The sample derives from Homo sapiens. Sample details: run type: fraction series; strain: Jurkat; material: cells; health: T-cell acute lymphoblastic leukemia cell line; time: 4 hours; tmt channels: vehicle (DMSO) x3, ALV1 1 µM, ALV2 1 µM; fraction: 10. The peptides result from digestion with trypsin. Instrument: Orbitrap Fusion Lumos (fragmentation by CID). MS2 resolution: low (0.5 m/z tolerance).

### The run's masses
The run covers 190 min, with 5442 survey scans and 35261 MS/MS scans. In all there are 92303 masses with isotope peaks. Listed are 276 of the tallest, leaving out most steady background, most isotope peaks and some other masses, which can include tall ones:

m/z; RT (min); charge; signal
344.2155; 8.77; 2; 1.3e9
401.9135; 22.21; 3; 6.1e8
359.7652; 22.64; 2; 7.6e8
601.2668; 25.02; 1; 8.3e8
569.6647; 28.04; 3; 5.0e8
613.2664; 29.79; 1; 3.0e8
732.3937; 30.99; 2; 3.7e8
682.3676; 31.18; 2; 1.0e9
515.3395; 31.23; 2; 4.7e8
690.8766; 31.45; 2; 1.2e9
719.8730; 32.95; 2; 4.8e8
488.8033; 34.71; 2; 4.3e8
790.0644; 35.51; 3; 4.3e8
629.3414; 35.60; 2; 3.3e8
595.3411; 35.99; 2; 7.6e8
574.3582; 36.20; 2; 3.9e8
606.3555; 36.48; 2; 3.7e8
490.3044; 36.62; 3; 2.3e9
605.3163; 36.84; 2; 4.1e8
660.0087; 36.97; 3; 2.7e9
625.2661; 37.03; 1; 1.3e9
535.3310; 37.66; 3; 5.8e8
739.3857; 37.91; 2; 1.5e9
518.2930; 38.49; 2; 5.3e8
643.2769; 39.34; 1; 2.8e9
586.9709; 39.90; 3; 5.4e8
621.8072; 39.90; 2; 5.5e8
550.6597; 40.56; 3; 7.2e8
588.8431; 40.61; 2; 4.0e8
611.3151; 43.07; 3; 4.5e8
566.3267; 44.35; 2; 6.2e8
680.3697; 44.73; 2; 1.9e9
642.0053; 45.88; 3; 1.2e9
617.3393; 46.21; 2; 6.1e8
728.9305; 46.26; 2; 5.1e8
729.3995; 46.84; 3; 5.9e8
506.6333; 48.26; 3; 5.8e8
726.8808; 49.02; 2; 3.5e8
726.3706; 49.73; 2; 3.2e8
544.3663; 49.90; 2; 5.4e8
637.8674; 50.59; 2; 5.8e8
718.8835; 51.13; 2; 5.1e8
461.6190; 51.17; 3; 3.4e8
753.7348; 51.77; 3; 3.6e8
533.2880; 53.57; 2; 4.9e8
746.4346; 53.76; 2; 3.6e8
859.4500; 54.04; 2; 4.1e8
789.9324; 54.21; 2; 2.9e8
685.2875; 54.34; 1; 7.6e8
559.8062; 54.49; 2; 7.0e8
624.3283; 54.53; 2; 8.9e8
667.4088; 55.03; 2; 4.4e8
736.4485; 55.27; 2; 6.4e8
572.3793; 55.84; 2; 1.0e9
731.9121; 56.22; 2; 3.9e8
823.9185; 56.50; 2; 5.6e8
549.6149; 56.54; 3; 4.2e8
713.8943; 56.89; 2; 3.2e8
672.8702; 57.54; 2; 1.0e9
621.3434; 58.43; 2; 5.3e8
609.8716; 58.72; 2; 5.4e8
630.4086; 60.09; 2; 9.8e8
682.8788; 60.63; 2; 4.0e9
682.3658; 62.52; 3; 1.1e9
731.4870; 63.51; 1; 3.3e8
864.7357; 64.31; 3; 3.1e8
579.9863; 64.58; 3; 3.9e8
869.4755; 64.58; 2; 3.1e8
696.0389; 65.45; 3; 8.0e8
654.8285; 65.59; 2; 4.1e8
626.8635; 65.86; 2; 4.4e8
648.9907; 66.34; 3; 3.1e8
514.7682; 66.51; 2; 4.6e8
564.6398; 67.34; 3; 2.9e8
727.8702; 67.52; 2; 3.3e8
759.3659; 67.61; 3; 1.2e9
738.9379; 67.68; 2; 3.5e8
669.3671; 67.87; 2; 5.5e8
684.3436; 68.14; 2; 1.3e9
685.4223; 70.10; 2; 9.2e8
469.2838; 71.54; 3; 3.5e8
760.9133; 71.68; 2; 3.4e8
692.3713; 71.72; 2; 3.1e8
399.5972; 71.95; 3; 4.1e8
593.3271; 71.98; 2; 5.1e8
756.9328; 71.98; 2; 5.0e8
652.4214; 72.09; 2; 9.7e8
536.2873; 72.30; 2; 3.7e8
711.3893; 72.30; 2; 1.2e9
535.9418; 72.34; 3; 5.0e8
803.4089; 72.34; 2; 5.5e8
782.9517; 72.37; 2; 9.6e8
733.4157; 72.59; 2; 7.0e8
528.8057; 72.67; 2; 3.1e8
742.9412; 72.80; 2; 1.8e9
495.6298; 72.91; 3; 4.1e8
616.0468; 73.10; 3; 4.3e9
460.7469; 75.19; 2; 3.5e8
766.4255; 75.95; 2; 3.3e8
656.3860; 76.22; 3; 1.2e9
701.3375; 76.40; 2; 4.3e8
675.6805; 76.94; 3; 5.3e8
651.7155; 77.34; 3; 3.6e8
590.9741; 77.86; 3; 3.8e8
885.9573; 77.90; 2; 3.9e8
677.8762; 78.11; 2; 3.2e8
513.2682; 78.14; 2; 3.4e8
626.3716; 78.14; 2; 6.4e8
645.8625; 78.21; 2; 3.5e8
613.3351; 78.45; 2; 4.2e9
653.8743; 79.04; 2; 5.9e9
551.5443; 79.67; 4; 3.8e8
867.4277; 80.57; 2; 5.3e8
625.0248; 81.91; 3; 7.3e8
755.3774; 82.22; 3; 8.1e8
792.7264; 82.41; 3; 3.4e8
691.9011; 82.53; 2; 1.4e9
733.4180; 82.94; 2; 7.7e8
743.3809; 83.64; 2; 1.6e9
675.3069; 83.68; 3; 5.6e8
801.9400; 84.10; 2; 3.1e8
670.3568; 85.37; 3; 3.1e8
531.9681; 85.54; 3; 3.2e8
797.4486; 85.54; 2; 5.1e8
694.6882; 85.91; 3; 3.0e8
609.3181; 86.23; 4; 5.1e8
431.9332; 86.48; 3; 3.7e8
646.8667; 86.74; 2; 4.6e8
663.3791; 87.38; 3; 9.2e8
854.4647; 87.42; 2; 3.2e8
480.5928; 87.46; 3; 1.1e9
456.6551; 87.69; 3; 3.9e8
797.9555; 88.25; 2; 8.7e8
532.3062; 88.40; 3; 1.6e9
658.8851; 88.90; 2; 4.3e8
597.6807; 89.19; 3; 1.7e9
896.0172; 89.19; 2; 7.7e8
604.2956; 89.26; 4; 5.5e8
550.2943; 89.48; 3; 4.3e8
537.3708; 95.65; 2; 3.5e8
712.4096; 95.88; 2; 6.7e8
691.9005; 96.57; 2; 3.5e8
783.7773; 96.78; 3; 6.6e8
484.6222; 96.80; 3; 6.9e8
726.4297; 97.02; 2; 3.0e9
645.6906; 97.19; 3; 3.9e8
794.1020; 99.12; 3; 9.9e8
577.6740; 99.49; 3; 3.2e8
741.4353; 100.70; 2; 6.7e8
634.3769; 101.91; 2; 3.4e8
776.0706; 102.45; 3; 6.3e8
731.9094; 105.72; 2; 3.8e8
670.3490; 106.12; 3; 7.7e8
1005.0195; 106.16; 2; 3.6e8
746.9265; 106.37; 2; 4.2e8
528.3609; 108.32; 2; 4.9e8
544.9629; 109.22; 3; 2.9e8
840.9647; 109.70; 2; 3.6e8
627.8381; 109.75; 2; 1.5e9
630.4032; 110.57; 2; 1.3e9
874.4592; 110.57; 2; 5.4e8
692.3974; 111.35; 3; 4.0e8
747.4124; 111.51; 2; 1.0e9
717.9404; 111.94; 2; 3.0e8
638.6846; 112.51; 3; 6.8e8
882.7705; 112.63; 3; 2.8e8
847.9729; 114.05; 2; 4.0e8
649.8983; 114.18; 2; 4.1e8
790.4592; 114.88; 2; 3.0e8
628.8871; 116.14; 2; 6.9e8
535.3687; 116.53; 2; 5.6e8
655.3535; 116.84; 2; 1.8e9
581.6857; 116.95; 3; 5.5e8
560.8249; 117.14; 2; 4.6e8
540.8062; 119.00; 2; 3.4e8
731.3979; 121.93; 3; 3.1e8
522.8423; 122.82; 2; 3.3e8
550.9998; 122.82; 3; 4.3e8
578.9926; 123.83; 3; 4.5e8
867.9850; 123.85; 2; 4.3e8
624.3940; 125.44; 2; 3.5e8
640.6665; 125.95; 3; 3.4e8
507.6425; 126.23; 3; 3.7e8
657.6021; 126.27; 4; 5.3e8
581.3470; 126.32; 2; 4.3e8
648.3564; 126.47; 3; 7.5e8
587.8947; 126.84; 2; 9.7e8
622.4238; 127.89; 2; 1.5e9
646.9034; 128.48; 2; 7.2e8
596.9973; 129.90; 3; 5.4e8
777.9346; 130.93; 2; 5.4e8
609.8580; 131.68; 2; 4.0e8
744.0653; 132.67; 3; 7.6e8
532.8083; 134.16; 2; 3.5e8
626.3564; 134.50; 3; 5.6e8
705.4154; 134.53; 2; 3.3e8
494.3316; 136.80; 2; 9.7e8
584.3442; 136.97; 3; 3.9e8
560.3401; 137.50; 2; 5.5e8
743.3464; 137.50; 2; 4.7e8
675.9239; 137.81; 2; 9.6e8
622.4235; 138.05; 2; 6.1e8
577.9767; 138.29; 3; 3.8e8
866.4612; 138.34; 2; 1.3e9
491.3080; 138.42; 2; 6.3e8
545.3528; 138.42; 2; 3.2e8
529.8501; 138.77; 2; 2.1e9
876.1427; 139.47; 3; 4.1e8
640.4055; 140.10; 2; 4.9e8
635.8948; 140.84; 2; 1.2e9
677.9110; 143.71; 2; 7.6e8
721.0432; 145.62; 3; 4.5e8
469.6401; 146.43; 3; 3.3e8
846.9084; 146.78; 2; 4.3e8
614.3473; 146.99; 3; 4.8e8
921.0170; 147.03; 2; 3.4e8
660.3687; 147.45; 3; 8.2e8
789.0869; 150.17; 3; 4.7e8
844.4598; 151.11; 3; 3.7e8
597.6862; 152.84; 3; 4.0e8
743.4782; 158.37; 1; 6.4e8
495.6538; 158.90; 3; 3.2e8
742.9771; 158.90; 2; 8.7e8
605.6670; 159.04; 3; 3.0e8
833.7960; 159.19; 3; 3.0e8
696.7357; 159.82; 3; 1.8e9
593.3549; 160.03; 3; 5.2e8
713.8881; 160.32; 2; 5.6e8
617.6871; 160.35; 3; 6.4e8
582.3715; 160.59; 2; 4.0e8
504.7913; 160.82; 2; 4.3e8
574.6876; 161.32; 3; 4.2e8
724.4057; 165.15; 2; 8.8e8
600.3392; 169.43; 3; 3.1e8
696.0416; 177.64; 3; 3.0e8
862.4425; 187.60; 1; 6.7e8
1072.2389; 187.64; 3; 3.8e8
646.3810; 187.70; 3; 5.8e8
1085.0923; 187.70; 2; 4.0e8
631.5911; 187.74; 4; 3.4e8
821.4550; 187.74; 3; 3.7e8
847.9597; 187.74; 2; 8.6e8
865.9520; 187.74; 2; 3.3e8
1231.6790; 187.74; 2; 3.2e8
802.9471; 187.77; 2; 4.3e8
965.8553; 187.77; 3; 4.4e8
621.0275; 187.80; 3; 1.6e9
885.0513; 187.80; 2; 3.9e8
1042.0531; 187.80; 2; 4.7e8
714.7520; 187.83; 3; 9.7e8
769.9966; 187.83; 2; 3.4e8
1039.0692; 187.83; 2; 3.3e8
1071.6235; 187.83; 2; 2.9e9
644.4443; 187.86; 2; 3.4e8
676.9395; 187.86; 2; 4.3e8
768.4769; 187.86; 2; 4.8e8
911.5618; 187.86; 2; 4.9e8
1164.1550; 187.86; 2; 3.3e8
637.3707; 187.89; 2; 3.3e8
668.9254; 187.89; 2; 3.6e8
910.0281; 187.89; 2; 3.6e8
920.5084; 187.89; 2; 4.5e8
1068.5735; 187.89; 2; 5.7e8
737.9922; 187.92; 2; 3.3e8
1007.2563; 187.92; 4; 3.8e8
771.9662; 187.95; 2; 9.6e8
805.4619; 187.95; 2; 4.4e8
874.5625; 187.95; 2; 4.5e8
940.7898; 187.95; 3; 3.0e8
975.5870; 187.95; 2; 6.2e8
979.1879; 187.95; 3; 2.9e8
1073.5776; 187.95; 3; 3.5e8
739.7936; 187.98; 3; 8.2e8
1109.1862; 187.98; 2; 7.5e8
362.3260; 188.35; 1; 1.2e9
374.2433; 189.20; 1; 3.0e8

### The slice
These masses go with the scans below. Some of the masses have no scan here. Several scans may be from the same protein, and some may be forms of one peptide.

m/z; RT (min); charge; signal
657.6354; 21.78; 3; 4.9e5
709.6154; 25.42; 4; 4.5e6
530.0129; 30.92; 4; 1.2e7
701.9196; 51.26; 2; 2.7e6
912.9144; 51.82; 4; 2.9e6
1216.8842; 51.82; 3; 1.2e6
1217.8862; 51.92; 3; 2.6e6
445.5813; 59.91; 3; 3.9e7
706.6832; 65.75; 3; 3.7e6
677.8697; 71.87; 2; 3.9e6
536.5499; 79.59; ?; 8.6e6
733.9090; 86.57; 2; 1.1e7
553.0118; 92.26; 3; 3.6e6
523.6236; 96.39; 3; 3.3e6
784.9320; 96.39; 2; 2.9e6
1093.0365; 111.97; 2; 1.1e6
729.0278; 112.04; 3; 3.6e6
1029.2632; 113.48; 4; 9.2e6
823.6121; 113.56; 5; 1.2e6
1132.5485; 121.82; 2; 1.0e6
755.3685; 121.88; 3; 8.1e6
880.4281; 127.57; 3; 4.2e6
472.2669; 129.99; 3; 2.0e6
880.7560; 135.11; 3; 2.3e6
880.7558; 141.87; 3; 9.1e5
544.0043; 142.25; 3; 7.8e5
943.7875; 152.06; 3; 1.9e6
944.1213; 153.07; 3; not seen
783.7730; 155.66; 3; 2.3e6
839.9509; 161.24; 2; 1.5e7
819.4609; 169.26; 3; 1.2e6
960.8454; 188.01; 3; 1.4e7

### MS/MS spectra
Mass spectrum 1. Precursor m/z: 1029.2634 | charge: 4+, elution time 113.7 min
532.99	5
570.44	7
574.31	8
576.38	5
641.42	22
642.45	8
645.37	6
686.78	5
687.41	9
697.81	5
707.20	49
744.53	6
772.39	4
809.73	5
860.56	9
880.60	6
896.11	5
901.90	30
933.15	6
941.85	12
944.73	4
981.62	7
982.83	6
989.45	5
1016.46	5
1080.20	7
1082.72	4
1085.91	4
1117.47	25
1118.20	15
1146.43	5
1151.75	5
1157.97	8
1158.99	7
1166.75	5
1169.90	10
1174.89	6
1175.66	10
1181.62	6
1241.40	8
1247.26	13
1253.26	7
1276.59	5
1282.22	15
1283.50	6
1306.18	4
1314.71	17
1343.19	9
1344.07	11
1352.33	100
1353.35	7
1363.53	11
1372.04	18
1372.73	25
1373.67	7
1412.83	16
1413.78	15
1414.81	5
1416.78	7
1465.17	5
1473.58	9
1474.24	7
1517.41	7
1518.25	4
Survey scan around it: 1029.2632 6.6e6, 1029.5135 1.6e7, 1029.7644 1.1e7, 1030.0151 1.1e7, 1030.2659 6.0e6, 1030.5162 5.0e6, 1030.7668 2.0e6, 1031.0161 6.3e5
Fragment annotation:
* 570.44 = b3
* 574.31 = y5
* 641.42 = b4
* 642.45 = b4 13C
* 645.37 = y6
* 744.53 = y14(2+)
* 809.73 = b6
* 860.56 = y8
* 880.60 = b7
* 901.90 = y26(3+)
* 981.62 = b8
* 989.45 = y9
* 1082.72 = b9
* 1117.47 = y21(2+)
* 1151.75 = b10-H2O
* 1169.90 = b10
* 1372.04 = b25(2+)
* 1372.73 = y13
* 1373.67 = y13 13C
* 1412.83 = b12
* 1413.78 = b12 13C
* 1473.58 = y28(2+)
Match: [+229.1629]-LNLAPAATTSNEPSGNNPPTHLSLDPTNAENTASQSPR
Match probability: 90%
Protein: Death domain-associated protein 6 (DAXX, Q9UER7)

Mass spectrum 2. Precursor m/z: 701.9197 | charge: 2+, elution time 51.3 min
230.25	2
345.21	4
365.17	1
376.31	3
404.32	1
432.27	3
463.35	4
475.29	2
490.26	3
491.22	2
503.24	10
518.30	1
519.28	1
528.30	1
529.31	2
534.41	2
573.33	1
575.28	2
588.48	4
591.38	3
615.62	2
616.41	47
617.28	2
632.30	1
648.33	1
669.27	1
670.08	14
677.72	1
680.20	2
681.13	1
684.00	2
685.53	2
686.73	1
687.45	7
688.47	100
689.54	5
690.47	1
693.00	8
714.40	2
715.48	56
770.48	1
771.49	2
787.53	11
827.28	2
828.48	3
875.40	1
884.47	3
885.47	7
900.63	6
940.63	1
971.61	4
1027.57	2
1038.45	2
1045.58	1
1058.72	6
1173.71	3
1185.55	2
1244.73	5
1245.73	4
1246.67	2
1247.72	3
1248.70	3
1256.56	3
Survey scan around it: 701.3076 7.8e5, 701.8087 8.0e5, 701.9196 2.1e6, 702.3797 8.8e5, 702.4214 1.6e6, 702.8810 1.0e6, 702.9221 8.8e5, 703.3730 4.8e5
Fragment annotation:
* 345.21 = b1
* 376.31 = y1
* 432.27 = b2
* 463.35 = y2
* 503.24 = b3
* 534.41 = y3
* 588.48 = a4
* 591.38 = y4
* 616.41 = b4
* 617.28 = b4 13C
* 687.45 = a5
* 688.47 = y5
* 689.54 = y5 13C
* 693.00 = p-H2O(2+)
* 715.48 = b5
* 787.53 = y6
* 900.63 = y7
* 971.61 = y8
* 1027.57 = b9
* 1058.72 = y9
Match: [+229.1629]-DSALVPGASK[+229.1629]
Match probability: 99%
Protein: AT-rich interactive domain-containing protein 5B (ARID5B, Q14865)

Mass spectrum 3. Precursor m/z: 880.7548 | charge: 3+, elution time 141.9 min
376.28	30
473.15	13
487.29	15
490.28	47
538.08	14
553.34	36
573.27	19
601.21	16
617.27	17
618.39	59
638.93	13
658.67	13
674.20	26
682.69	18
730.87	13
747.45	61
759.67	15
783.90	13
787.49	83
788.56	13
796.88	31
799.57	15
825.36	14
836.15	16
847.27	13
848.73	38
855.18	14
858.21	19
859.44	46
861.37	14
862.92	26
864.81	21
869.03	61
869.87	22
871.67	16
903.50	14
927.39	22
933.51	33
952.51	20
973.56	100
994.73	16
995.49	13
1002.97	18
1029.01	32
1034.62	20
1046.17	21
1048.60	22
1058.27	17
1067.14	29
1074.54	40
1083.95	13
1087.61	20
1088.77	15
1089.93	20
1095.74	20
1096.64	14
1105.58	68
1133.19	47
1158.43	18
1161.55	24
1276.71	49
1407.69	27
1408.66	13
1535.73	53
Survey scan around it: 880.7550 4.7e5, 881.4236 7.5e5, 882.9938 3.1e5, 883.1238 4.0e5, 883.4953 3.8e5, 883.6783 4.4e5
Fragment annotation:
* 376.28 = y1
* 490.28 = y2
* 553.34 = y8(2+)
* 573.27 = b3
* 617.27 = y9(2+)
* 618.39 = y3
* 638.93 = b9(2+)
* 682.69 = y10(2+)
* 747.45 = y4
* 783.90 = y12(2+)
* 787.49 = b5
* 788.56 = b5 13C
* 796.88 = b12(2+)
* 825.36 = y13-H2O(2+)
* 859.44 = y5-NH3
* 927.39 = y14(2+)
* 933.51 = y6
* 973.56 = b6
* 1002.97 = b16-H2O(2+)
* 1034.62 = y16(2+)
* 1048.60 = y7
* 1067.14 = b17-H2O(2+)
* 1074.54 = b7
* 1087.61 = y8-H2O
* 1088.77 = y8-H2O 13C
* 1105.58 = y8
* 1133.19 = b18(2+)
* 1161.55 = b8
* 1276.71 = b9
* 1407.69 = b10
* 1408.66 = b10 13C
* 1535.73 = b11
Match: [+229.1629]-DN[+0.9840]LTLWTSDMQGDGEEQNK[+229.1629]
Match probability: 95%
Protein: 14-3-3 protein epsilon (YWHAE, P62258)

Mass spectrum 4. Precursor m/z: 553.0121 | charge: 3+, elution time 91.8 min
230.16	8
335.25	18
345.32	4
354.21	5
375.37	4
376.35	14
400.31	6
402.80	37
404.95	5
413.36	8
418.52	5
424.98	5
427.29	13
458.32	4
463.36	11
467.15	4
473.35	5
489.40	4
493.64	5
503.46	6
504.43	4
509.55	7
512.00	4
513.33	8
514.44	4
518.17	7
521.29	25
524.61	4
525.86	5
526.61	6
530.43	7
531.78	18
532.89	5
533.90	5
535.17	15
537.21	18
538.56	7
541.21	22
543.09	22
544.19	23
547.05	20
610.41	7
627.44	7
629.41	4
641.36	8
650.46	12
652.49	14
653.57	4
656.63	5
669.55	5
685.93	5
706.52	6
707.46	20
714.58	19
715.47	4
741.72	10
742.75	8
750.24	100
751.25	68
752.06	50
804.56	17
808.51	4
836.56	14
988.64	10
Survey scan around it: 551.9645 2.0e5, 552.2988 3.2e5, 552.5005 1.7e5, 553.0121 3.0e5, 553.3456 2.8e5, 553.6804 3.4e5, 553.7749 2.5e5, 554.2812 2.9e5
Fragment annotation:
* 335.25 = b4(2+)
* 376.35 = y1
* 400.31 = b2
* 402.80 = y5(2+)
* 427.29 = b6(2+)
* 463.36 = y2
* 513.33 = b3
* 524.61 = b8(2+)
* 547.05 = p-H2O(3+)
* 610.41 = y3
* 629.41 = y9(2+)
* 641.36 = b10(2+)
* 652.49 = b4-NH3
* 653.57 = b4-NH3 13C
* 669.55 = b4
* 685.93 = y10(2+)
* 707.46 = y4
* 804.56 = y5
* 836.56 = b6-NH3
* 988.64 = y7
Match: [+229.1629]-GLLRPSPPFSK[+229.1629]
Match probability: 99%
Protein: Protoporphyrinogen oxidase (PPOX, P50336)

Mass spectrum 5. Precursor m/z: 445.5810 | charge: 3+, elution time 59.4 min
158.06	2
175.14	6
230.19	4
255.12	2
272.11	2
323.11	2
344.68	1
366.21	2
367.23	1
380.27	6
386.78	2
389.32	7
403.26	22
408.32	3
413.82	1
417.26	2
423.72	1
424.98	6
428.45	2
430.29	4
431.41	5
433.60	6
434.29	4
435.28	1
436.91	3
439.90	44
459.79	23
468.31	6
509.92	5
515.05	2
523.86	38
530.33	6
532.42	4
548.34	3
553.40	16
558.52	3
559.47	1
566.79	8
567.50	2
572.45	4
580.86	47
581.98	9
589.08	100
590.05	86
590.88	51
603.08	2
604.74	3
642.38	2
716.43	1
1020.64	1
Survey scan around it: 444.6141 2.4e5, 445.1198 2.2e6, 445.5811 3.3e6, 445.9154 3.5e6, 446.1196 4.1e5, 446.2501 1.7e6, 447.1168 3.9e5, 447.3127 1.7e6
Fragment annotation: -
Match: unidentified

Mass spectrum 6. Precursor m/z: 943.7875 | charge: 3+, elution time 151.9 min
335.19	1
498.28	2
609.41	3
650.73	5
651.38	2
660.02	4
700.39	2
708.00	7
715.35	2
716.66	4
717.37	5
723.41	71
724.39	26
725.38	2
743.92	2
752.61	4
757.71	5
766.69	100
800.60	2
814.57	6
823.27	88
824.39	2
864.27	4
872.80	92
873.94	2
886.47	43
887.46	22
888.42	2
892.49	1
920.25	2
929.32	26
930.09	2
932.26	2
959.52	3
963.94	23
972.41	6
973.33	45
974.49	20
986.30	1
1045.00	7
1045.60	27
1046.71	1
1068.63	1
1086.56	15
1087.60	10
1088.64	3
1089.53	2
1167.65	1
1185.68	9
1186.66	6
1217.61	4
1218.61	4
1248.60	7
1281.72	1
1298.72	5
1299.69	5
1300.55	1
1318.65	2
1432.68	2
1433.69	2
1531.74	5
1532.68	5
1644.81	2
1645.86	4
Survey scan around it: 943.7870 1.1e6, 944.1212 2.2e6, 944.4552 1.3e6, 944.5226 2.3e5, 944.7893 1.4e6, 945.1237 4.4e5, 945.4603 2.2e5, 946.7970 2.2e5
Fragment annotation:
* 335.19 = y2
* 498.28 = y3
* 708.00 = b11-H2O(2+)
* 723.41 = y5
* 724.39 = y5 13C
* 766.69 = b12(2+)
* 823.27 = b13(2+)
* 872.80 = b14(2+)
* 886.47 = y6
* 887.46 = y6 13C
* 929.32 = b15(2+)
* 959.52 = b7
* 963.94 = b16-H2O(2+) or b16-NH3(2+)
* 972.41 = b16(2+)
* 973.33 = y7
* 974.49 = y7 13C
* 1045.00 = b17-H2O(2+)
* 1086.56 = y8
* 1087.60 = y8 13C
* 1185.68 = y9
* 1186.66 = y9 13C
* 1217.61 = b9
* 1218.61 = b9 13C
* 1298.72 = y10
* 1318.65 = b10
* 1432.68 = b11
* 1433.69 = b11 13C
* 1531.74 = b12
* 1532.68 = b12 13C
* 1644.81 = b13
Match: [+229.1629]-ADLGEDEEETNVIVLSYPQYC[+57.0215]R
Match probability: 99%
Protein: AT-rich interactive domain-containing protein 5B (ARID5B, Q14865)

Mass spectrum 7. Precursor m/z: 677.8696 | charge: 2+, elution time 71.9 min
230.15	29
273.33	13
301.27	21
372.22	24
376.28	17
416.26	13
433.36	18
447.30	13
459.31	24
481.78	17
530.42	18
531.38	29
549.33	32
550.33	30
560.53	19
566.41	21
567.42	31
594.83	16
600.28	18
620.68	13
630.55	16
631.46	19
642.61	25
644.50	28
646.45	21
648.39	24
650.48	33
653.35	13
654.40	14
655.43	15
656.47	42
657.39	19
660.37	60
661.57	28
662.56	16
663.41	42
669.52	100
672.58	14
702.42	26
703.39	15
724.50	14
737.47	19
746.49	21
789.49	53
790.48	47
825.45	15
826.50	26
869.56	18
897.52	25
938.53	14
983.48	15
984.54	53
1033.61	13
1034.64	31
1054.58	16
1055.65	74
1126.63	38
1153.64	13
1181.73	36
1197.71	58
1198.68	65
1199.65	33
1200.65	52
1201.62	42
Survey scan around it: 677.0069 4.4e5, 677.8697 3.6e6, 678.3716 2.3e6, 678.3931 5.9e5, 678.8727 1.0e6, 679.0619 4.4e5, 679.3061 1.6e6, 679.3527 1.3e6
Fragment annotation:
* 273.33 = a1
* 301.27 = b1
* 372.22 = b2
* 459.31 = b3
* 530.42 = b4
* 566.41 = y4
* 631.46 = b5
* 653.35 = y5
* 702.42 = b6
* 703.39 = b6 13C
* 724.50 = y6
* 789.49 = b7
* 825.45 = y7
* 983.48 = y9
* 1033.61 = b9
* 1054.58 = y10
Match: [+229.1629]-AASATASPFFR
Match probability: 99%
Protein: Armadillo repeat-containing protein 5 (ARMC5, Q96C12)

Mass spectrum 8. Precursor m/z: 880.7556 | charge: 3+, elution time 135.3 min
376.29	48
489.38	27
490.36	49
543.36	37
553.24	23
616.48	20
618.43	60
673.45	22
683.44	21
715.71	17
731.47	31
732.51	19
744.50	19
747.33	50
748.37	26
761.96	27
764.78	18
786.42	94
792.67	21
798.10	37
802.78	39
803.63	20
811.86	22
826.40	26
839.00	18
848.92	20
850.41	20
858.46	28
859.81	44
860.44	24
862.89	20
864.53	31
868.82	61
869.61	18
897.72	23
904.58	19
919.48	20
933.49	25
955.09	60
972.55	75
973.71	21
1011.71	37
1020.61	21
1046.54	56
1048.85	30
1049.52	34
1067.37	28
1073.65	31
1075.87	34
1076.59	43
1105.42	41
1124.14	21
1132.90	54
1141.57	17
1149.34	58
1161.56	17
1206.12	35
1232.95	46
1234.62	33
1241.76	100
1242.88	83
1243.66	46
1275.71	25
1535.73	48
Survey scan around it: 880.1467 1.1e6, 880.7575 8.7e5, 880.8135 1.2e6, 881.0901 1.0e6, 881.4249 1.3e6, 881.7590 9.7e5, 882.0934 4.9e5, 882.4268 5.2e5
The same precursor as scan 3, but 7 min earlier. A modification may sit on another residue here, which would move the fragments between the two sites. The peaks in common include that scan's b18(2+), y1, y2, y3, y4, y6, y8 and y8(2+).
Fragment annotation:
* 376.29 = y1
* 490.36 = y2
* 553.24 = y8(2+)
* 618.43 = y3
* 673.45 = b4
* 683.44 = y10(2+)
* 747.33 = y4
* 748.37 = y4 13C
* 786.42 = b5
* 858.46 = y5-H2O
* 933.49 = y6
* 972.55 = b6
* 973.71 = b6 13C
* 1073.65 = b7
* 1075.87 = b17(2+)
* 1105.42 = y8
* 1124.14 = b18-H2O(2+)
* 1132.90 = b18(2+)
* 1234.62 = y9
* 1275.71 = b9
* 1535.73 = b11
Match: [+229.1629]-DNLTLWTSDMQ[+0.9840]GDGEEQNK[+229.1629]
Match probability: 98%
Protein: 14-3-3 protein epsilon (YWHAE, P62258)

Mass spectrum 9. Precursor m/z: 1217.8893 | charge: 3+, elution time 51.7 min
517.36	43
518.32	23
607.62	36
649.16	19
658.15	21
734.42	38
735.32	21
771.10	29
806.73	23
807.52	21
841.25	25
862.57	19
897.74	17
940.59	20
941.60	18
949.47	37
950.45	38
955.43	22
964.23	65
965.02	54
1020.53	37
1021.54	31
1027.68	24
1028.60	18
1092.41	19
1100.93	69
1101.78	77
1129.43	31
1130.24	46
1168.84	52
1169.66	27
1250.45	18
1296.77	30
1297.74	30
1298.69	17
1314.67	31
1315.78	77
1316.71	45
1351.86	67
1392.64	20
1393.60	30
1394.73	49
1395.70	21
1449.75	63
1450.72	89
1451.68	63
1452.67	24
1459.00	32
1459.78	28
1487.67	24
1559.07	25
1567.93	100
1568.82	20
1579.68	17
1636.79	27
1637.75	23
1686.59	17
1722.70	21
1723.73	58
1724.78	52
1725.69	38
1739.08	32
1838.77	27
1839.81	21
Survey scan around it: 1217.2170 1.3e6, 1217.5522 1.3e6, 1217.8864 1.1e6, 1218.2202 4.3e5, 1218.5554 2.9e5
Fragment annotation:
* 517.36 = y5
* 607.62 = b10(2+)
* 658.15 = b11(2+)
* 734.42 = y7
* 735.32 = y7 13C
* 771.10 = b13(2+)
* 806.73 = b14(2+)
* 940.59 = b7
* 949.47 = y9
* 964.23 = b17(2+)
* 1020.53 = y10
* 1027.68 = b8
* 1028.60 = b8 13C
* 1100.93 = b20(2+)
* 1129.43 = b21(2+)
* 1296.77 = b11-H2O
* 1297.74 = b11-NH3
* 1298.69 = b11-NH3 13C
* 1314.67 = b11
* 1392.64 = y14
* 1449.75 = y15
* 1722.70 = y18
Match: [+229.1629]-LQGTSSHSADTPEASLDSGEGPSGMASQGC[+57.0215]PSASR with an M+3 precursor
Match probability: 80%
Runners-up: [+229.1629]-LQ[+0.9840]GTSSHSADTPEASLDSGEGPSGMASQGC[+57.0215]PSASR with an M+2 precursor 5%; other 15%
Protein: Death domain-associated protein 6 (DAXX, Q9UER7)

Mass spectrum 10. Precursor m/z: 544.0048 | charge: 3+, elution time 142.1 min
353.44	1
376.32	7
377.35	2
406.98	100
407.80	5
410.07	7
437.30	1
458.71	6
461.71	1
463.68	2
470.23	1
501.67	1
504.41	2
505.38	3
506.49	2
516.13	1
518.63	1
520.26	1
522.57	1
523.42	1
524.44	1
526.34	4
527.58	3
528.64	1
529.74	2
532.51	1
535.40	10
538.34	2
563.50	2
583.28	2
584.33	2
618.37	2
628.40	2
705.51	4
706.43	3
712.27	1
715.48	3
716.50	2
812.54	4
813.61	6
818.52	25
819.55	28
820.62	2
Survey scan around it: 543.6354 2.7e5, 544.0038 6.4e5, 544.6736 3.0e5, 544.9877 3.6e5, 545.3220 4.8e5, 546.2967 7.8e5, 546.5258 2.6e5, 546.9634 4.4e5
Fragment annotation:
* 376.32 = y1
* 377.35 = y1 13C
* 406.98 = y5(2+)
* 505.38 = y2
* 705.51 = b4
* 715.48 = y4
* 812.54 = y5
* 818.52 = b5
Match: [+229.1629]-LYAQIPPIEK[+229.1629]
Match probability: 99%
Protein: Dynein axonemal light chain 1 (DNAL1, Q4LDG9)

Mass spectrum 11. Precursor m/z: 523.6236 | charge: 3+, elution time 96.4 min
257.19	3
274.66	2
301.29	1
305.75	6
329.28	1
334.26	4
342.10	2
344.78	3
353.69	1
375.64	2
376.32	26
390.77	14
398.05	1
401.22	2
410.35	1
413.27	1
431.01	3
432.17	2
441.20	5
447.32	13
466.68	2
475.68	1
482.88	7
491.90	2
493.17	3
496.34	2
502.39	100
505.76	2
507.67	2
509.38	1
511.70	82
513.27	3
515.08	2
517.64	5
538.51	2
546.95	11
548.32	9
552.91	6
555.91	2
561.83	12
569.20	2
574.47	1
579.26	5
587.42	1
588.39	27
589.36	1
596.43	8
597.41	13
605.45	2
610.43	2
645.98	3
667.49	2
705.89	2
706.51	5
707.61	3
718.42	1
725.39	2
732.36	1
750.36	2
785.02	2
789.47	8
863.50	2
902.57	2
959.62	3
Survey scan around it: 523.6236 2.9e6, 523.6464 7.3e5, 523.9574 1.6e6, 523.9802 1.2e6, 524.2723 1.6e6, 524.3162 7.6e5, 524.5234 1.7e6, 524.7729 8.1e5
Fragment annotation:
* 342.10 = b3-H2O
* 376.32 = y1
* 441.20 = b4-H2O
* 447.32 = y2
* 491.90 = y7(2+)
* 502.39 = b9-H2O(2+)
* 511.70 = b9(2+)
* 546.95 = y8-H2O(2+)
* 548.32 = y3
* 555.91 = y8(2+)
* 561.83 = b10(2+)
* 569.20 = b5-H2O
* 588.39 = b11-H2O(2+)
* 596.43 = y9-H2O(2+)
* 597.41 = b11(2+)
* 706.51 = y5
* 707.61 = y5 13C
* 863.50 = b7
Match: EMVVQYISATAK[+229.1629]
Match probability: 99%
Protein: Protein diaphanous homolog 2 (DIAPH2, O60879)

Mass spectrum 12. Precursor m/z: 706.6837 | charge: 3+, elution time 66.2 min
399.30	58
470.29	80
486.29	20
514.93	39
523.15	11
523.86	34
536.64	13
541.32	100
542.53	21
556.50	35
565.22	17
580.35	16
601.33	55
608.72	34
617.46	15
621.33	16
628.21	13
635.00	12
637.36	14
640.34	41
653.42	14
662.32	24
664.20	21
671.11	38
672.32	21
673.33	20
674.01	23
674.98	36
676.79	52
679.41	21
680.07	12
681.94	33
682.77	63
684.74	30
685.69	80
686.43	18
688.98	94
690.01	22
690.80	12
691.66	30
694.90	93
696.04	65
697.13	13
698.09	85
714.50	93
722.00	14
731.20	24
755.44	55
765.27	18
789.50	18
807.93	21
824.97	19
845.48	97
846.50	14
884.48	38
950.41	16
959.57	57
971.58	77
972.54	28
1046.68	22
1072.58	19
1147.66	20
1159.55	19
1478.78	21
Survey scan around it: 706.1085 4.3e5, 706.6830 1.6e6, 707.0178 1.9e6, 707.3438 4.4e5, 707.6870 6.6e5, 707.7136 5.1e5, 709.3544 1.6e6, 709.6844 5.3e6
Fragment annotation:
* 399.30 = y3
* 470.29 = y4
* 486.29 = y9(2+)
* 536.64 = y10(2+)
* 541.32 = y5
* 580.35 = y11(2+)
* 601.33 = b3
* 637.36 = y12(2+)
* 640.34 = y6
* 682.77 = b10(2+)
* 686.43 = a4
* 714.50 = b4
* 755.44 = y7
* 789.50 = b12(2+)
* 824.97 = b13(2+)
* 845.48 = b5
* 846.50 = b5 13C
* 884.48 = y8
* 959.57 = b6
* 971.58 = y9
* 1046.68 = b7
* 1072.58 = y10
* 1147.66 = b8
* 1159.55 = y11
* 1478.78 = b11
Match: [+229.1629]-ELELMNSTSEDVAASHR
Match probability: 99%
Protein: Zinc finger BED domain-containing protein 4 (ZBED4, O75132)

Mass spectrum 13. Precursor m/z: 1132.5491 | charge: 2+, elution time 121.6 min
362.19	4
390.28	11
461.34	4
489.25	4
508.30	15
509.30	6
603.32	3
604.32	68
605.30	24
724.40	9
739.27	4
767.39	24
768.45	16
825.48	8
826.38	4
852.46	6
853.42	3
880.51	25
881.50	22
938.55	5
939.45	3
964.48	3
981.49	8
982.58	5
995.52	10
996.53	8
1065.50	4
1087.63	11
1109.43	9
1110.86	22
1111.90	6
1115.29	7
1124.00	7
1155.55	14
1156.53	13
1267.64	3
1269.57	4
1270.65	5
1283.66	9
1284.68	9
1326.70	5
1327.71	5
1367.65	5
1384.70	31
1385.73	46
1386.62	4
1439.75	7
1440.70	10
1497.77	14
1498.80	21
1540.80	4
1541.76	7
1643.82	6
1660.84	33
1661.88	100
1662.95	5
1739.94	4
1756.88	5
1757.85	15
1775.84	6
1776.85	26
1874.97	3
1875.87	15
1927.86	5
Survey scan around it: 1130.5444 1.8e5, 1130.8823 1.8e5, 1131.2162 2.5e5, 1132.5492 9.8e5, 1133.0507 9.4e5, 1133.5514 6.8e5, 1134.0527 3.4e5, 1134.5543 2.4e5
Fragment annotation:
* 362.19 = a1
* 390.28 = b1
* 461.34 = a2
* 489.25 = b2
* 508.30 = y4
* 509.30 = y4 13C
* 604.32 = b3
* 605.30 = b3 13C
* 724.40 = y6
* 739.27 = a4
* 767.39 = b4
* 825.48 = y7
* 826.38 = y7 13C
* 852.46 = a5
* 880.51 = b5
* 938.55 = y8
* 939.45 = y8 13C
* 964.48 = b6-NH3
* 981.49 = b6
* 982.58 = b6 13C
* 995.52 = y9
* 996.53 = y9 13C
* 1109.43 = b7
* 1155.55 = y10
* 1269.57 = b8
* 1283.66 = y11
* 1284.68 = y11 13C
* 1326.70 = b9
* 1367.65 = y12-NH3
* 1384.70 = y12
* 1439.75 = b10
* 1497.77 = y13
* 1540.80 = b11
* 1643.82 = y14-NH3
* 1660.84 = y14
* 1739.94 = b13-NH3
* 1756.88 = b13
* 1757.85 = y15-H2O
* 1775.84 = y15
* 1874.97 = y16
Match: [+229.1629]-C[+57.0215]VDYITQC[+57.0215]GLTSEGIYR
Match probability: 99%
Protein: Arf-GAP with Rho-GAP domain, ANK repeat and PH domain-containing protein 1 (ARAP1, Q96P48)

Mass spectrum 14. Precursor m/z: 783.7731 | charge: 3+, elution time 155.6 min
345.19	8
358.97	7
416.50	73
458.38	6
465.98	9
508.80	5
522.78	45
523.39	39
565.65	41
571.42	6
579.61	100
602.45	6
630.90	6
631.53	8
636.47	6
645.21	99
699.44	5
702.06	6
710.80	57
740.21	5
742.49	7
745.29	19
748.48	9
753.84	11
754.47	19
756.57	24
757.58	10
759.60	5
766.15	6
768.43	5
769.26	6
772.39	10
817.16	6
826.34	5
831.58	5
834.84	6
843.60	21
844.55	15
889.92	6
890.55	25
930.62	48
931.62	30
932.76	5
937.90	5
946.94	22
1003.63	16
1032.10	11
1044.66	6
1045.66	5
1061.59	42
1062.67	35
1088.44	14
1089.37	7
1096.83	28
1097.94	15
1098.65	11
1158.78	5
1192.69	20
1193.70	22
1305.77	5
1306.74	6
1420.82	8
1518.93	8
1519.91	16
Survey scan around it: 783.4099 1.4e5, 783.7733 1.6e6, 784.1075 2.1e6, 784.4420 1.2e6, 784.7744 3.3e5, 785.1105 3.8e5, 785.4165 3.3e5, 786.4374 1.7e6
Fragment annotation:
* 345.19 = y3
* 358.97 = b2(2+)
* 416.50 = b3(2+)
* 458.38 = y4
* 465.98 = y9(2+) or b4(2+)
* 522.78 = b5(2+)
* 571.42 = y5
* 579.61 = b6(2+)
* 645.21 = b7(2+)
* 710.80 = b8(2+) or y13(2+)
* 745.29 = b9-H2O(2+) or b9-NH3(2+)
* 753.84 = b9(2+)
* 756.57 = y7
* 757.58 = y7 13C
* 817.16 = b11-H2O(2+)
* 831.58 = b3
* 843.60 = y8
* 844.55 = y8 13C
* 930.62 = y9 or b4
* 946.94 = b13(2+)
* 1044.66 = b5
* 1061.59 = y10
* 1062.67 = y10 13C
* 1088.44 = b16(2+)
* 1192.69 = y11
* 1305.77 = y12
* 1518.93 = y14
Match: [+229.1629]-K[+229.1629]EDVNLMMSSGQILGIR
Match probability: 99%
Protein: Zinc finger and BTB domain-containing protein 14 (ZBTB14, O43829)

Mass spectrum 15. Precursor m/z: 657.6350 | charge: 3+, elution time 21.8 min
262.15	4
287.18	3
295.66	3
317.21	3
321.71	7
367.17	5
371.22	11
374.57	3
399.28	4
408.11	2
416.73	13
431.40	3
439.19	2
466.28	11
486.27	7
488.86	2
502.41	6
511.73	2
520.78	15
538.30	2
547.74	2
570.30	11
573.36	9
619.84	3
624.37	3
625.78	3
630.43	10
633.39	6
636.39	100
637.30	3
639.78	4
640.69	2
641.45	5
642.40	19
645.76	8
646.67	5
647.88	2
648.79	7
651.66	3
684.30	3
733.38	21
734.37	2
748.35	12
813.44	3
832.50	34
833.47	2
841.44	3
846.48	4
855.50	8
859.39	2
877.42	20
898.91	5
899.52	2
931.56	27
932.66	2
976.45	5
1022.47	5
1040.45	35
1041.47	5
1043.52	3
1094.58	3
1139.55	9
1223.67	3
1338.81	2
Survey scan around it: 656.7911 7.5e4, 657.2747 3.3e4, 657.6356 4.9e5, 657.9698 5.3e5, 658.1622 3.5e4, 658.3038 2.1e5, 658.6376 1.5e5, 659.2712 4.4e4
Fragment annotation:
* 262.15 = y2
* 317.21 = y5(2+)
* 399.28 = y3
* 416.73 = b6(2+)
* 431.40 = b2
* 466.28 = b7(2+)
* 486.27 = y4
* 502.41 = b3
* 520.78 = y8(2+)
* 570.30 = y9(2+)
* 573.36 = b4
* 619.84 = y10(2+)
* 633.39 = y5
* 733.38 = b5
* 734.37 = b5 13C
* 748.35 = y6
* 832.50 = b6
* 833.47 = b6 13C
* 846.48 = b13-H2O(2+)
* 855.50 = b13(2+)
* 859.39 = y7-H2O
* 877.42 = y7
* 898.91 = b14(2+)
* 931.56 = b7
* 932.66 = b7 13C
* 1022.47 = y8-H2O
* 1040.45 = y8
* 1041.47 = y8 13C
* 1094.58 = b8
* 1139.55 = y9
* 1223.67 = b9
* 1338.81 = b10
Match: [+229.1629]-NSAAC[+57.0215]VVYEDM[+15.9949]SHSR
Match probability: 99%
Protein: T-cell antigen CD7 (CD7, P09564)

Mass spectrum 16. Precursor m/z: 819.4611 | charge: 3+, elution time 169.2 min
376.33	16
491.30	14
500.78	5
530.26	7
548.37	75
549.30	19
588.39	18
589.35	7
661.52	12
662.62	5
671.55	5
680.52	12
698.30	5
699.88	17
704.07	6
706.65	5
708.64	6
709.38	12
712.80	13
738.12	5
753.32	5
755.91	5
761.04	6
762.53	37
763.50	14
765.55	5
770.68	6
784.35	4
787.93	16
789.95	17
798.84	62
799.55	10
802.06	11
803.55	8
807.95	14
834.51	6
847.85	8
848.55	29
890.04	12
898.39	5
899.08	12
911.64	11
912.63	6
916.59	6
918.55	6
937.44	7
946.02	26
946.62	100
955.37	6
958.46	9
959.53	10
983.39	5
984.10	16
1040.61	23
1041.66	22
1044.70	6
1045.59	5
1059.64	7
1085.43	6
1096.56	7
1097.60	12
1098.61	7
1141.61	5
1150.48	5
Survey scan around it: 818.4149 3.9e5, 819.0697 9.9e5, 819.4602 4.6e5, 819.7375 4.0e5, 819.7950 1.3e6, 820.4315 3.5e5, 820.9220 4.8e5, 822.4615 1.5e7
Fragment annotation:
* 376.33 = y1
* 491.30 = y2
* 530.26 = y3-H2O
* 548.37 = y3
* 549.30 = y3 13C
* 588.39 = b4
* 589.35 = b4 13C
* 661.52 = y4
* 662.62 = y4 13C
* 680.52 = y11(2+)
* 699.88 = y12-H2O(2+)
* 712.80 = b12(2+)
* 761.04 = b13-H2O(2+)
* 762.53 = y5
* 763.50 = y5 13C
* 798.84 = b14(2+)
* 911.64 = b7
* 912.63 = b7 13C
* 918.55 = y7
* 946.02 = b17-H2O(2+)
* 1040.61 = b8
* 1097.60 = b9
* 1098.61 = b9 13C
Match: [+229.1629]-GSTLPLLEGPQTDGVTIGDK[+229.1629]
Match probability: 99%
Protein: Serine/threonine-protein kinase/endoribonuclease IRE1 (ERN1, O75460)

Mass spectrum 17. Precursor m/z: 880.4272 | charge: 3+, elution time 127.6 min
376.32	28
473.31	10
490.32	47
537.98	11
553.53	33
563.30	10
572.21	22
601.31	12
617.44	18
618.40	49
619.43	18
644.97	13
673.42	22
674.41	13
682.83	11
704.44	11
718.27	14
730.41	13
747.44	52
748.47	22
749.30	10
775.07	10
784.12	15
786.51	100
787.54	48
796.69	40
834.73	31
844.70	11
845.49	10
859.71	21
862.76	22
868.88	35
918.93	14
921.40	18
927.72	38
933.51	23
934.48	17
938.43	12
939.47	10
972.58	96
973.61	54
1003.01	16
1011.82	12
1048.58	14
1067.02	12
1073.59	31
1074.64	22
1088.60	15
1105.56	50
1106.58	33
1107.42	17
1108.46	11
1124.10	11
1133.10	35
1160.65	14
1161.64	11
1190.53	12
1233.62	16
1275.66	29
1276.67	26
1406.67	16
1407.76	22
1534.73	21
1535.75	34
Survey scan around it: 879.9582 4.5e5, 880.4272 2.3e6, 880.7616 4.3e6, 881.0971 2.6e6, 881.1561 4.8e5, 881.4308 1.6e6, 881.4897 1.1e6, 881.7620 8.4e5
Relative to scan 3, this peptide measures about 0.98 Da lighter. Shared peaks include that scan's y6, y7, y8, y8(2+), y9(2+), y10(2+), y12(2+) and y14(2+).
Fragment annotation:
* 376.32 = y1
* 473.31 = y2-NH3
* 490.32 = y2
* 553.53 = y8(2+)
* 572.21 = b3
* 617.44 = y9(2+)
* 618.40 = y3
* 619.43 = y3 13C
* 673.42 = b4
* 682.83 = y10(2+)
* 730.41 = y4-NH3
* 747.44 = y4
* 748.47 = y4 13C
* 784.12 = y12(2+)
* 786.51 = b5
* 787.54 = b5 13C
* 796.69 = b12(2+)
* 834.73 = y13(2+)
* 927.72 = y14(2+)
* 933.51 = y6
* 934.48 = y6 13C
* 972.58 = b6
* 973.61 = b6 13C
* 1048.58 = y7
* 1073.59 = b7
* 1074.64 = b7 13C
* 1105.56 = y8
* 1106.58 = y8 13C
* 1160.65 = b8
* 1161.64 = b8 13C
* 1233.62 = y9
* 1275.66 = b9
* 1276.67 = b9 13C
* 1406.67 = b10
* 1534.73 = b11
Match: [+229.1629]-DNLTLWTSDMQGDGEEQNK[+229.1629]
Match probability: 99%
Protein: 14-3-3 protein epsilon (YWHAE, P62258)

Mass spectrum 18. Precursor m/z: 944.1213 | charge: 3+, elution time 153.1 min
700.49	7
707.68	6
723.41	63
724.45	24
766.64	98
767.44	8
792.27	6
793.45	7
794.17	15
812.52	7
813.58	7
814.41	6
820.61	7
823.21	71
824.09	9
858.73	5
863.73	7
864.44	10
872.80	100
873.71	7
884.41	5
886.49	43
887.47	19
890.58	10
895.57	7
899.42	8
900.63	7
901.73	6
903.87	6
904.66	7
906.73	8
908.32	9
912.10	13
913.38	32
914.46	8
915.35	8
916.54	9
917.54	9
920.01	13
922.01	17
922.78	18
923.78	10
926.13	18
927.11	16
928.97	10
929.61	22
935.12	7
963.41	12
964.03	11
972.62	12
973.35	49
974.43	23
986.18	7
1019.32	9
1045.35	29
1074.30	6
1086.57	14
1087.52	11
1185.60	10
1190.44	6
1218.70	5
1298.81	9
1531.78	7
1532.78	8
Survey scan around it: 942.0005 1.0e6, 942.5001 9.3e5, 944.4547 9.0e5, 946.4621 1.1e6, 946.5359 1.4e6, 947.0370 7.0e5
Fragment annotation:
* 723.41 = y5
* 724.45 = y5 13C
* 766.64 = b12(2+)
* 812.52 = b6-H2O
* 823.21 = b13(2+)
* 872.80 = b14(2+)
* 886.49 = y6
* 887.47 = y6 13C
* 920.01 = b15-H2O(2+)
* 928.97 = b15(2+)
* 972.62 = b16(2+)
* 973.35 = y7
* 974.43 = y7 13C
* 1045.35 = b17-H2O(2+)
* 1086.57 = y8
* 1087.52 = y8 13C
* 1185.60 = y9
* 1298.81 = y10
* 1531.78 = b12
* 1532.78 = b12 13C
Match: [+229.1629]-ADLGEDEEETNVIVLSYPQYC[+57.0215]R with an M+1 precursor
Match probability: 90%
Protein: AT-rich interactive domain-containing protein 5B (ARID5B, Q14865)

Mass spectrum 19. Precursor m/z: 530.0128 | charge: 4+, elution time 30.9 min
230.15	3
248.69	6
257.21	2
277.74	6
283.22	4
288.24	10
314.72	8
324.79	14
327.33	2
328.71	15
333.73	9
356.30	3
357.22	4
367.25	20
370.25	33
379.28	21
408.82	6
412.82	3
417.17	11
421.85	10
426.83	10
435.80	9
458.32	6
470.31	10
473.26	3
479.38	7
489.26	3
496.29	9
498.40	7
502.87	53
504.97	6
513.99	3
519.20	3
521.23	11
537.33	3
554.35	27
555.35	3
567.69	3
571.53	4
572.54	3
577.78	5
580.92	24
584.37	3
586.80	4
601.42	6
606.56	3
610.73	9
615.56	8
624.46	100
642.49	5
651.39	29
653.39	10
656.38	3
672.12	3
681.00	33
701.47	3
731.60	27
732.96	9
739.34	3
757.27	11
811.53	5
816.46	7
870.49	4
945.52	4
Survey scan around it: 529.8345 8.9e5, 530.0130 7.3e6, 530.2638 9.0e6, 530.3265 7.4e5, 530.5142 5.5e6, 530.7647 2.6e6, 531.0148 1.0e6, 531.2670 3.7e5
Fragment annotation:
* 248.69 = b2(2+)
* 288.24 = y2
* 328.71 = b3(2+)
* 367.25 = b1
* 370.25 = b4-H2O(2+)
* 379.28 = b4(2+)
* 417.17 = y3
* 435.80 = b5(2+)
* 473.26 = y7(2+)
* 496.29 = b2
* 554.35 = y4
* 555.35 = y4 13C
* 580.92 = y9(2+)
* 586.80 = b8(2+)
* 610.73 = b13(3+)
* 615.56 = y10-H2O(2+)
* 624.46 = y10(2+)
* 651.39 = b9(2+)
* 653.39 = y5
* 656.38 = b3
* 681.00 = y11(2+)
* 731.60 = y12(2+)
* 732.96 = b10(2+)
* 739.34 = b4-H2O
* 757.27 = b4
* 811.53 = y13(2+)
* 816.46 = y6
* 870.49 = b5
* 945.52 = y7
Match: [+229.1629]-HEC[+57.0215]TLSSQEYVHELR
Match probability: 99%
Protein: Protein diaphanous homolog 2 (DIAPH2, O60879)

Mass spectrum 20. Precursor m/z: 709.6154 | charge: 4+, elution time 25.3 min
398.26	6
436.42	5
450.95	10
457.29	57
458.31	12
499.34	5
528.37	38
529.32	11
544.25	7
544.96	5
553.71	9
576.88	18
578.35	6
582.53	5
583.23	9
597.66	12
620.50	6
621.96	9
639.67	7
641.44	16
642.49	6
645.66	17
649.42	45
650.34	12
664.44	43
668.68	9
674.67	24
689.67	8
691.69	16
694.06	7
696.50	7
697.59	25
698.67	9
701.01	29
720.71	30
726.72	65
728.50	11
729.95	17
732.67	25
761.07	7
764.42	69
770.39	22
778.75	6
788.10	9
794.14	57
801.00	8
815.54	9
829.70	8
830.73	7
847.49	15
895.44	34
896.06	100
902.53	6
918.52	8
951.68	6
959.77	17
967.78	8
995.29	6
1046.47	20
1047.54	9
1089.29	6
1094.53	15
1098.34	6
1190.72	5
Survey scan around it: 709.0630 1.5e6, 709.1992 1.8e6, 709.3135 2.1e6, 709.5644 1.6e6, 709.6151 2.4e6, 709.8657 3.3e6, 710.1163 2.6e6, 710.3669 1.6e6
Fragment annotation:
* 457.29 = y4
* 458.31 = y4 13C
* 528.37 = y5
* 529.32 = y5 13C
* 578.35 = b3
* 597.66 = y17(3+)
* 621.96 = b15(3+)
* 641.44 = y6
* 642.49 = y6 13C
* 645.66 = b16(3+)
* 649.42 = b4
* 650.34 = b4 13C
* 674.67 = b17(3+)
* 728.50 = y7
* 729.95 = y21(3+)
* 732.67 = b19(3+)
* 778.75 = y15(2+)
* 794.14 = b21(3+)
* 815.54 = y8
* 847.49 = b6
* 895.44 = y17(2+)
* 902.53 = y9
* 918.52 = b7
* 959.77 = y18(2+)
* 967.78 = b16(2+)
* 995.29 = y19(2+)
* 1094.53 = y21(2+)
* 1098.34 = b19(2+)
Match: [+229.1629]-SC[+57.0215]TAPTAQPHDRPLTASSSLAPGQR
Match probability: 99%
Protein: Retinoic acid-induced protein 1 (RAI1, Q7Z5J4)

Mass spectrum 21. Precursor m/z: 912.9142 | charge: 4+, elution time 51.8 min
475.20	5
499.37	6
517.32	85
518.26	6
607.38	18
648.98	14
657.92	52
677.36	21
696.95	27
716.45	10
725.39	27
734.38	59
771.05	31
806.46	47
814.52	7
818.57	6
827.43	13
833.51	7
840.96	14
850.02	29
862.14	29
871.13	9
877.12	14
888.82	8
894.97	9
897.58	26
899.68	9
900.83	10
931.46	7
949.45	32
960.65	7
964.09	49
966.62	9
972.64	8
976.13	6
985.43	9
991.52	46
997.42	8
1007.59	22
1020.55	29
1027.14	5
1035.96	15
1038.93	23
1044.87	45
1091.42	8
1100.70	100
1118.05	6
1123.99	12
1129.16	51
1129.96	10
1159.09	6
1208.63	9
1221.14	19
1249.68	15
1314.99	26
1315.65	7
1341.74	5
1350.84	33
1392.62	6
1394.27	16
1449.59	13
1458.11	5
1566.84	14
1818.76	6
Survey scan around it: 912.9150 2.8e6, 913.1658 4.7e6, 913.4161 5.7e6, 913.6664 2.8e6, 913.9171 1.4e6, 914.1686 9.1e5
Fragment annotation:
* 475.20 = y9(2+)
* 499.37 = y5-H2O
* 517.32 = y5
* 518.26 = y5 13C
* 607.38 = b10(2+)
* 657.92 = b11(2+)
* 677.36 = y6
* 696.95 = y14(2+)
* 716.45 = b5
* 725.39 = y15(2+)
* 734.38 = y7
* 771.05 = b13(2+)
* 806.46 = b14(2+)
* 818.57 = y17(2+)
* 850.02 = b15(2+)
* 862.14 = y18(2+)
* 931.46 = y9-H2O
* 949.45 = y9
* 964.09 = b17(2+)
* 976.13 = y20(2+)
* 1007.59 = b18(2+) or y31(3+)
* 1020.55 = y10
* 1027.14 = b19-H2O(2+)
* 1035.96 = b19(2+)
* 1100.70 = b20(2+)
* 1129.16 = b21(2+)
* 1159.09 = y24-H2O(2+)
* 1208.63 = y12
* 1221.14 = b23(2+)
* 1249.68 = b24(2+)
* 1314.99 = b25(2+)
* 1341.74 = b26-H2O(2+)
* 1350.84 = b26(2+)
* 1392.62 = y14
* 1394.27 = b27(2+)
* 1449.59 = y15
* 1566.84 = b30(2+)
Match: [+229.1629]-LQGTSSHSADTPEASLDSGEGPSGMASQGC[+57.0215]PSASR
Match probability: 99%
Protein: Death domain-associated protein 6 (DAXX, Q9UER7)

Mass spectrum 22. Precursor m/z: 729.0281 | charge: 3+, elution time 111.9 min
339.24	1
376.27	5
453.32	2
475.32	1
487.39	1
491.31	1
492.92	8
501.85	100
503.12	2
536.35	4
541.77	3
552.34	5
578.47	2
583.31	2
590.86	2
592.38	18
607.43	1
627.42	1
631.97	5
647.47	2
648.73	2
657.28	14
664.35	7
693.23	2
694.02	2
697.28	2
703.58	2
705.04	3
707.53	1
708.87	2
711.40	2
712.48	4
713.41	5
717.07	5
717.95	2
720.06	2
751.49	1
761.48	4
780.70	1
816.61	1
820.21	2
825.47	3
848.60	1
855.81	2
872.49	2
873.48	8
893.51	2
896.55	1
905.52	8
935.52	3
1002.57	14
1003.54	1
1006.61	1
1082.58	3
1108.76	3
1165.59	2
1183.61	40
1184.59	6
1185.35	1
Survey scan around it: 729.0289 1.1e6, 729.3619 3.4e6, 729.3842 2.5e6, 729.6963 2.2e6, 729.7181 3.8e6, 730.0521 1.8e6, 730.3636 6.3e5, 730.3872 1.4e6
Fragment annotation:
* 376.27 = y1
* 453.32 = y7(2+)
* 492.92 = y8-H2O(2+)
* 501.85 = y8(2+)
* 536.35 = y2
* 541.77 = b8(2+)
* 552.34 = y9(2+)
* 583.31 = b9-H2O(2+)
* 592.38 = b9(2+)
* 631.97 = b10-H2O(2+)
* 664.35 = y4
* 708.87 = b12-H2O(2+)
* 761.48 = b13(2+)
* 825.47 = b15(2+)
* 905.52 = y7
* 935.52 = b7
* 1002.57 = y8
* 1003.54 = y8 13C
* 1082.58 = b8
* 1165.59 = b9-H2O
* 1183.61 = b9
* 1184.59 = b9 13C
Match: [+229.1629]-SGISMDDFTPPGSGAC[+57.0215]K[+229.1629]
Match probability: 99%
Protein: Peroxynitrite isomerase THAP4 (THAP4, Q8WY91)

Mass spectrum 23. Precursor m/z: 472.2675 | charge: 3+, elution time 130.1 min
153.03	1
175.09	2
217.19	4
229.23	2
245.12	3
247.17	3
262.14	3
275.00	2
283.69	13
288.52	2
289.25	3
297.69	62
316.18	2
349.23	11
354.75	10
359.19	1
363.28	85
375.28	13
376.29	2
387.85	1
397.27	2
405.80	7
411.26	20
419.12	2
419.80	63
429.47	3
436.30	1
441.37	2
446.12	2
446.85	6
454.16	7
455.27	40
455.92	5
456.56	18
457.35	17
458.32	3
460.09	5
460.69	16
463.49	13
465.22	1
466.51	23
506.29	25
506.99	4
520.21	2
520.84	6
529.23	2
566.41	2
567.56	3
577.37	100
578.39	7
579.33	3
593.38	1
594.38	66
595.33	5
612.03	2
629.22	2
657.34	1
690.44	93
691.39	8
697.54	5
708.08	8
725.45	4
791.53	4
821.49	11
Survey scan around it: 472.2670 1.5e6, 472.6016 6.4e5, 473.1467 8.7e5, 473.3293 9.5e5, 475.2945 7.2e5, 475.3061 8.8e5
Fragment annotation:
* 245.12 = y2-NH3
* 262.14 = y2
* 289.25 = y5(2+)
* 297.69 = b3(2+)
* 363.28 = b4(2+)
* 375.28 = y3
* 376.29 = y3 13C
* 419.80 = b5(2+)
* 455.27 = b6(2+)
* 466.51 = p-H2O(3+)
* 506.29 = y4
* 520.84 = b7(2+)
* 566.41 = a3
* 577.37 = y5 or b8(2+)
* 594.38 = b3
* 595.33 = b3 13C
* 690.44 = y6
* 691.39 = y6 13C
* 725.45 = b4
* 821.49 = y7
Match: [+229.1629]-LNHMLAMLSR
Match probability: 99%
Protein: Protein FAM83D (FAM83D, Q9H4H8)

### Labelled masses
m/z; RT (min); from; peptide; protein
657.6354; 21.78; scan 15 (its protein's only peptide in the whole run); [+229.1629]-NSAAC[+57.0215]VVYEDM[+15.9949]SHSR; CD7 (rests on one peptide)
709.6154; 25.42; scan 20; [+229.1629]-SC[+57.0215]TAPTAQPHDRPLTASSSLAPGQR; RAI1
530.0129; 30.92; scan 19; [+229.1629]-HEC[+57.0215]TLSSQEYVHELR; DIAPH2
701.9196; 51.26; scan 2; [+229.1629]-DSALVPGASK[+229.1629]; ARID5B
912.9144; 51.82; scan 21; [+229.1629]-LQGTSSHSADTPEASLDSGEGPSGMASQGC[+57.0215]PSASR; DAXX
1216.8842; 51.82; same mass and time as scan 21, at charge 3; [+229.1629]-LQGTSSHSADTPEASLDSGEGPSGMASQGC[+57.0215]PSASR; DAXX
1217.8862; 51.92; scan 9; [+229.1629]-LQGTSSHSADTPEASLDSGEGPSGMASQGC[+57.0215]PSASR with an M+3 precursor (uncertain); DAXX
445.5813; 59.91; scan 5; unknown; -
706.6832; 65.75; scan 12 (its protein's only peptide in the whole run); [+229.1629]-ELELMNSTSEDVAASHR; ZBED4 (rests on one peptide)
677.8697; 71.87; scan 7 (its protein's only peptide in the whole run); [+229.1629]-AASATASPFFR; ARMC5 (rests on one peptide)
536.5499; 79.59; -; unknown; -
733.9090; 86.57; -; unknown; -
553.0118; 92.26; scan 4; [+229.1629]-GLLRPSPPFSK[+229.1629]; PPOX
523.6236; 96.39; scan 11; EMVVQYISATAK[+229.1629]; DIAPH2
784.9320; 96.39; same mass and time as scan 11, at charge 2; EMVVQYISATAK[+229.1629]; DIAPH2
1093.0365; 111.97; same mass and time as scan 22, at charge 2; [+229.1629]-SGISMDDFTPPGSGAC[+57.0215]K[+229.1629]; THAP4
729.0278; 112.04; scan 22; [+229.1629]-SGISMDDFTPPGSGAC[+57.0215]K[+229.1629]; THAP4
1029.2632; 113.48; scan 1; [+229.1629]-LNLAPAATTSNEPSGNNPPTHLSLDPTNAENTASQSPR; DAXX
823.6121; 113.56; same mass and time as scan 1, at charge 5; [+229.1629]-LNLAPAATTSNEPSGNNPPTHLSLDPTNAENTASQSPR; DAXX
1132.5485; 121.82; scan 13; [+229.1629]-C[+57.0215]VDYITQC[+57.0215]GLTSEGIYR; ARAP1
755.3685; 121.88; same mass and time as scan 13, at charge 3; [+229.1629]-C[+57.0215]VDYITQC[+57.0215]GLTSEGIYR; ARAP1
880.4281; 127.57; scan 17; [+229.1629]-DNLTLWTSDMQGDGEEQNK[+229.1629]; YWHAE
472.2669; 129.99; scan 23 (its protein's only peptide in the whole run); [+229.1629]-LNHMLAMLSR; FAM83D (rests on one peptide)
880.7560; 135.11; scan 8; [+229.1629]-DNLTLWTSDMQ[+0.9840]GDGEEQNK[+229.1629]; YWHAE
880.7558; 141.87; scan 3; [+229.1629]-DN[+0.9840]LTLWTSDMQGDGEEQNK[+229.1629]; YWHAE
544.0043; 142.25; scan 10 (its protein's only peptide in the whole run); [+229.1629]-LYAQIPPIEK[+229.1629]; DNAL1 (rests on one peptide)
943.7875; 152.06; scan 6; [+229.1629]-ADLGEDEEETNVIVLSYPQYC[+57.0215]R; ARID5B
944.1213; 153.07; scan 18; [+229.1629]-ADLGEDEEETNVIVLSYPQYC[+57.0215]R with an M+1 precursor; ARID5B
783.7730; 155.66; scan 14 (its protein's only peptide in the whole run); [+229.1629]-K[+229.1629]EDVNLMMSSGQILGIR; ZBTB14 (rests on one peptide)
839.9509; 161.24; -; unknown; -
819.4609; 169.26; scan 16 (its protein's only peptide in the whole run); [+229.1629]-GSTLPLLEGPQTDGVTIGDK[+229.1629]; ERN1 (rests on one peptide)
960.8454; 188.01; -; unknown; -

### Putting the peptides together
- Scans 1, 9 and 21: 2 peptides of Death domain-associated protein 6 (DAXX, Q9UER7). These scans cover residues 143-180 and 398-432 of its 740 residues.
- Scans 2, 6 and 18: 2 peptides of AT-rich interactive domain-containing protein 5B (ARID5B, Q14865). These scans cover residues 165-186 and 552-561 of its 1188 residues.
- Scans 11 and 19: 2 peptides of Protein diaphanous homolog 2 (DIAPH2, O60879). These scans cover residues 137-148 and 157-171 of its 1101 residues.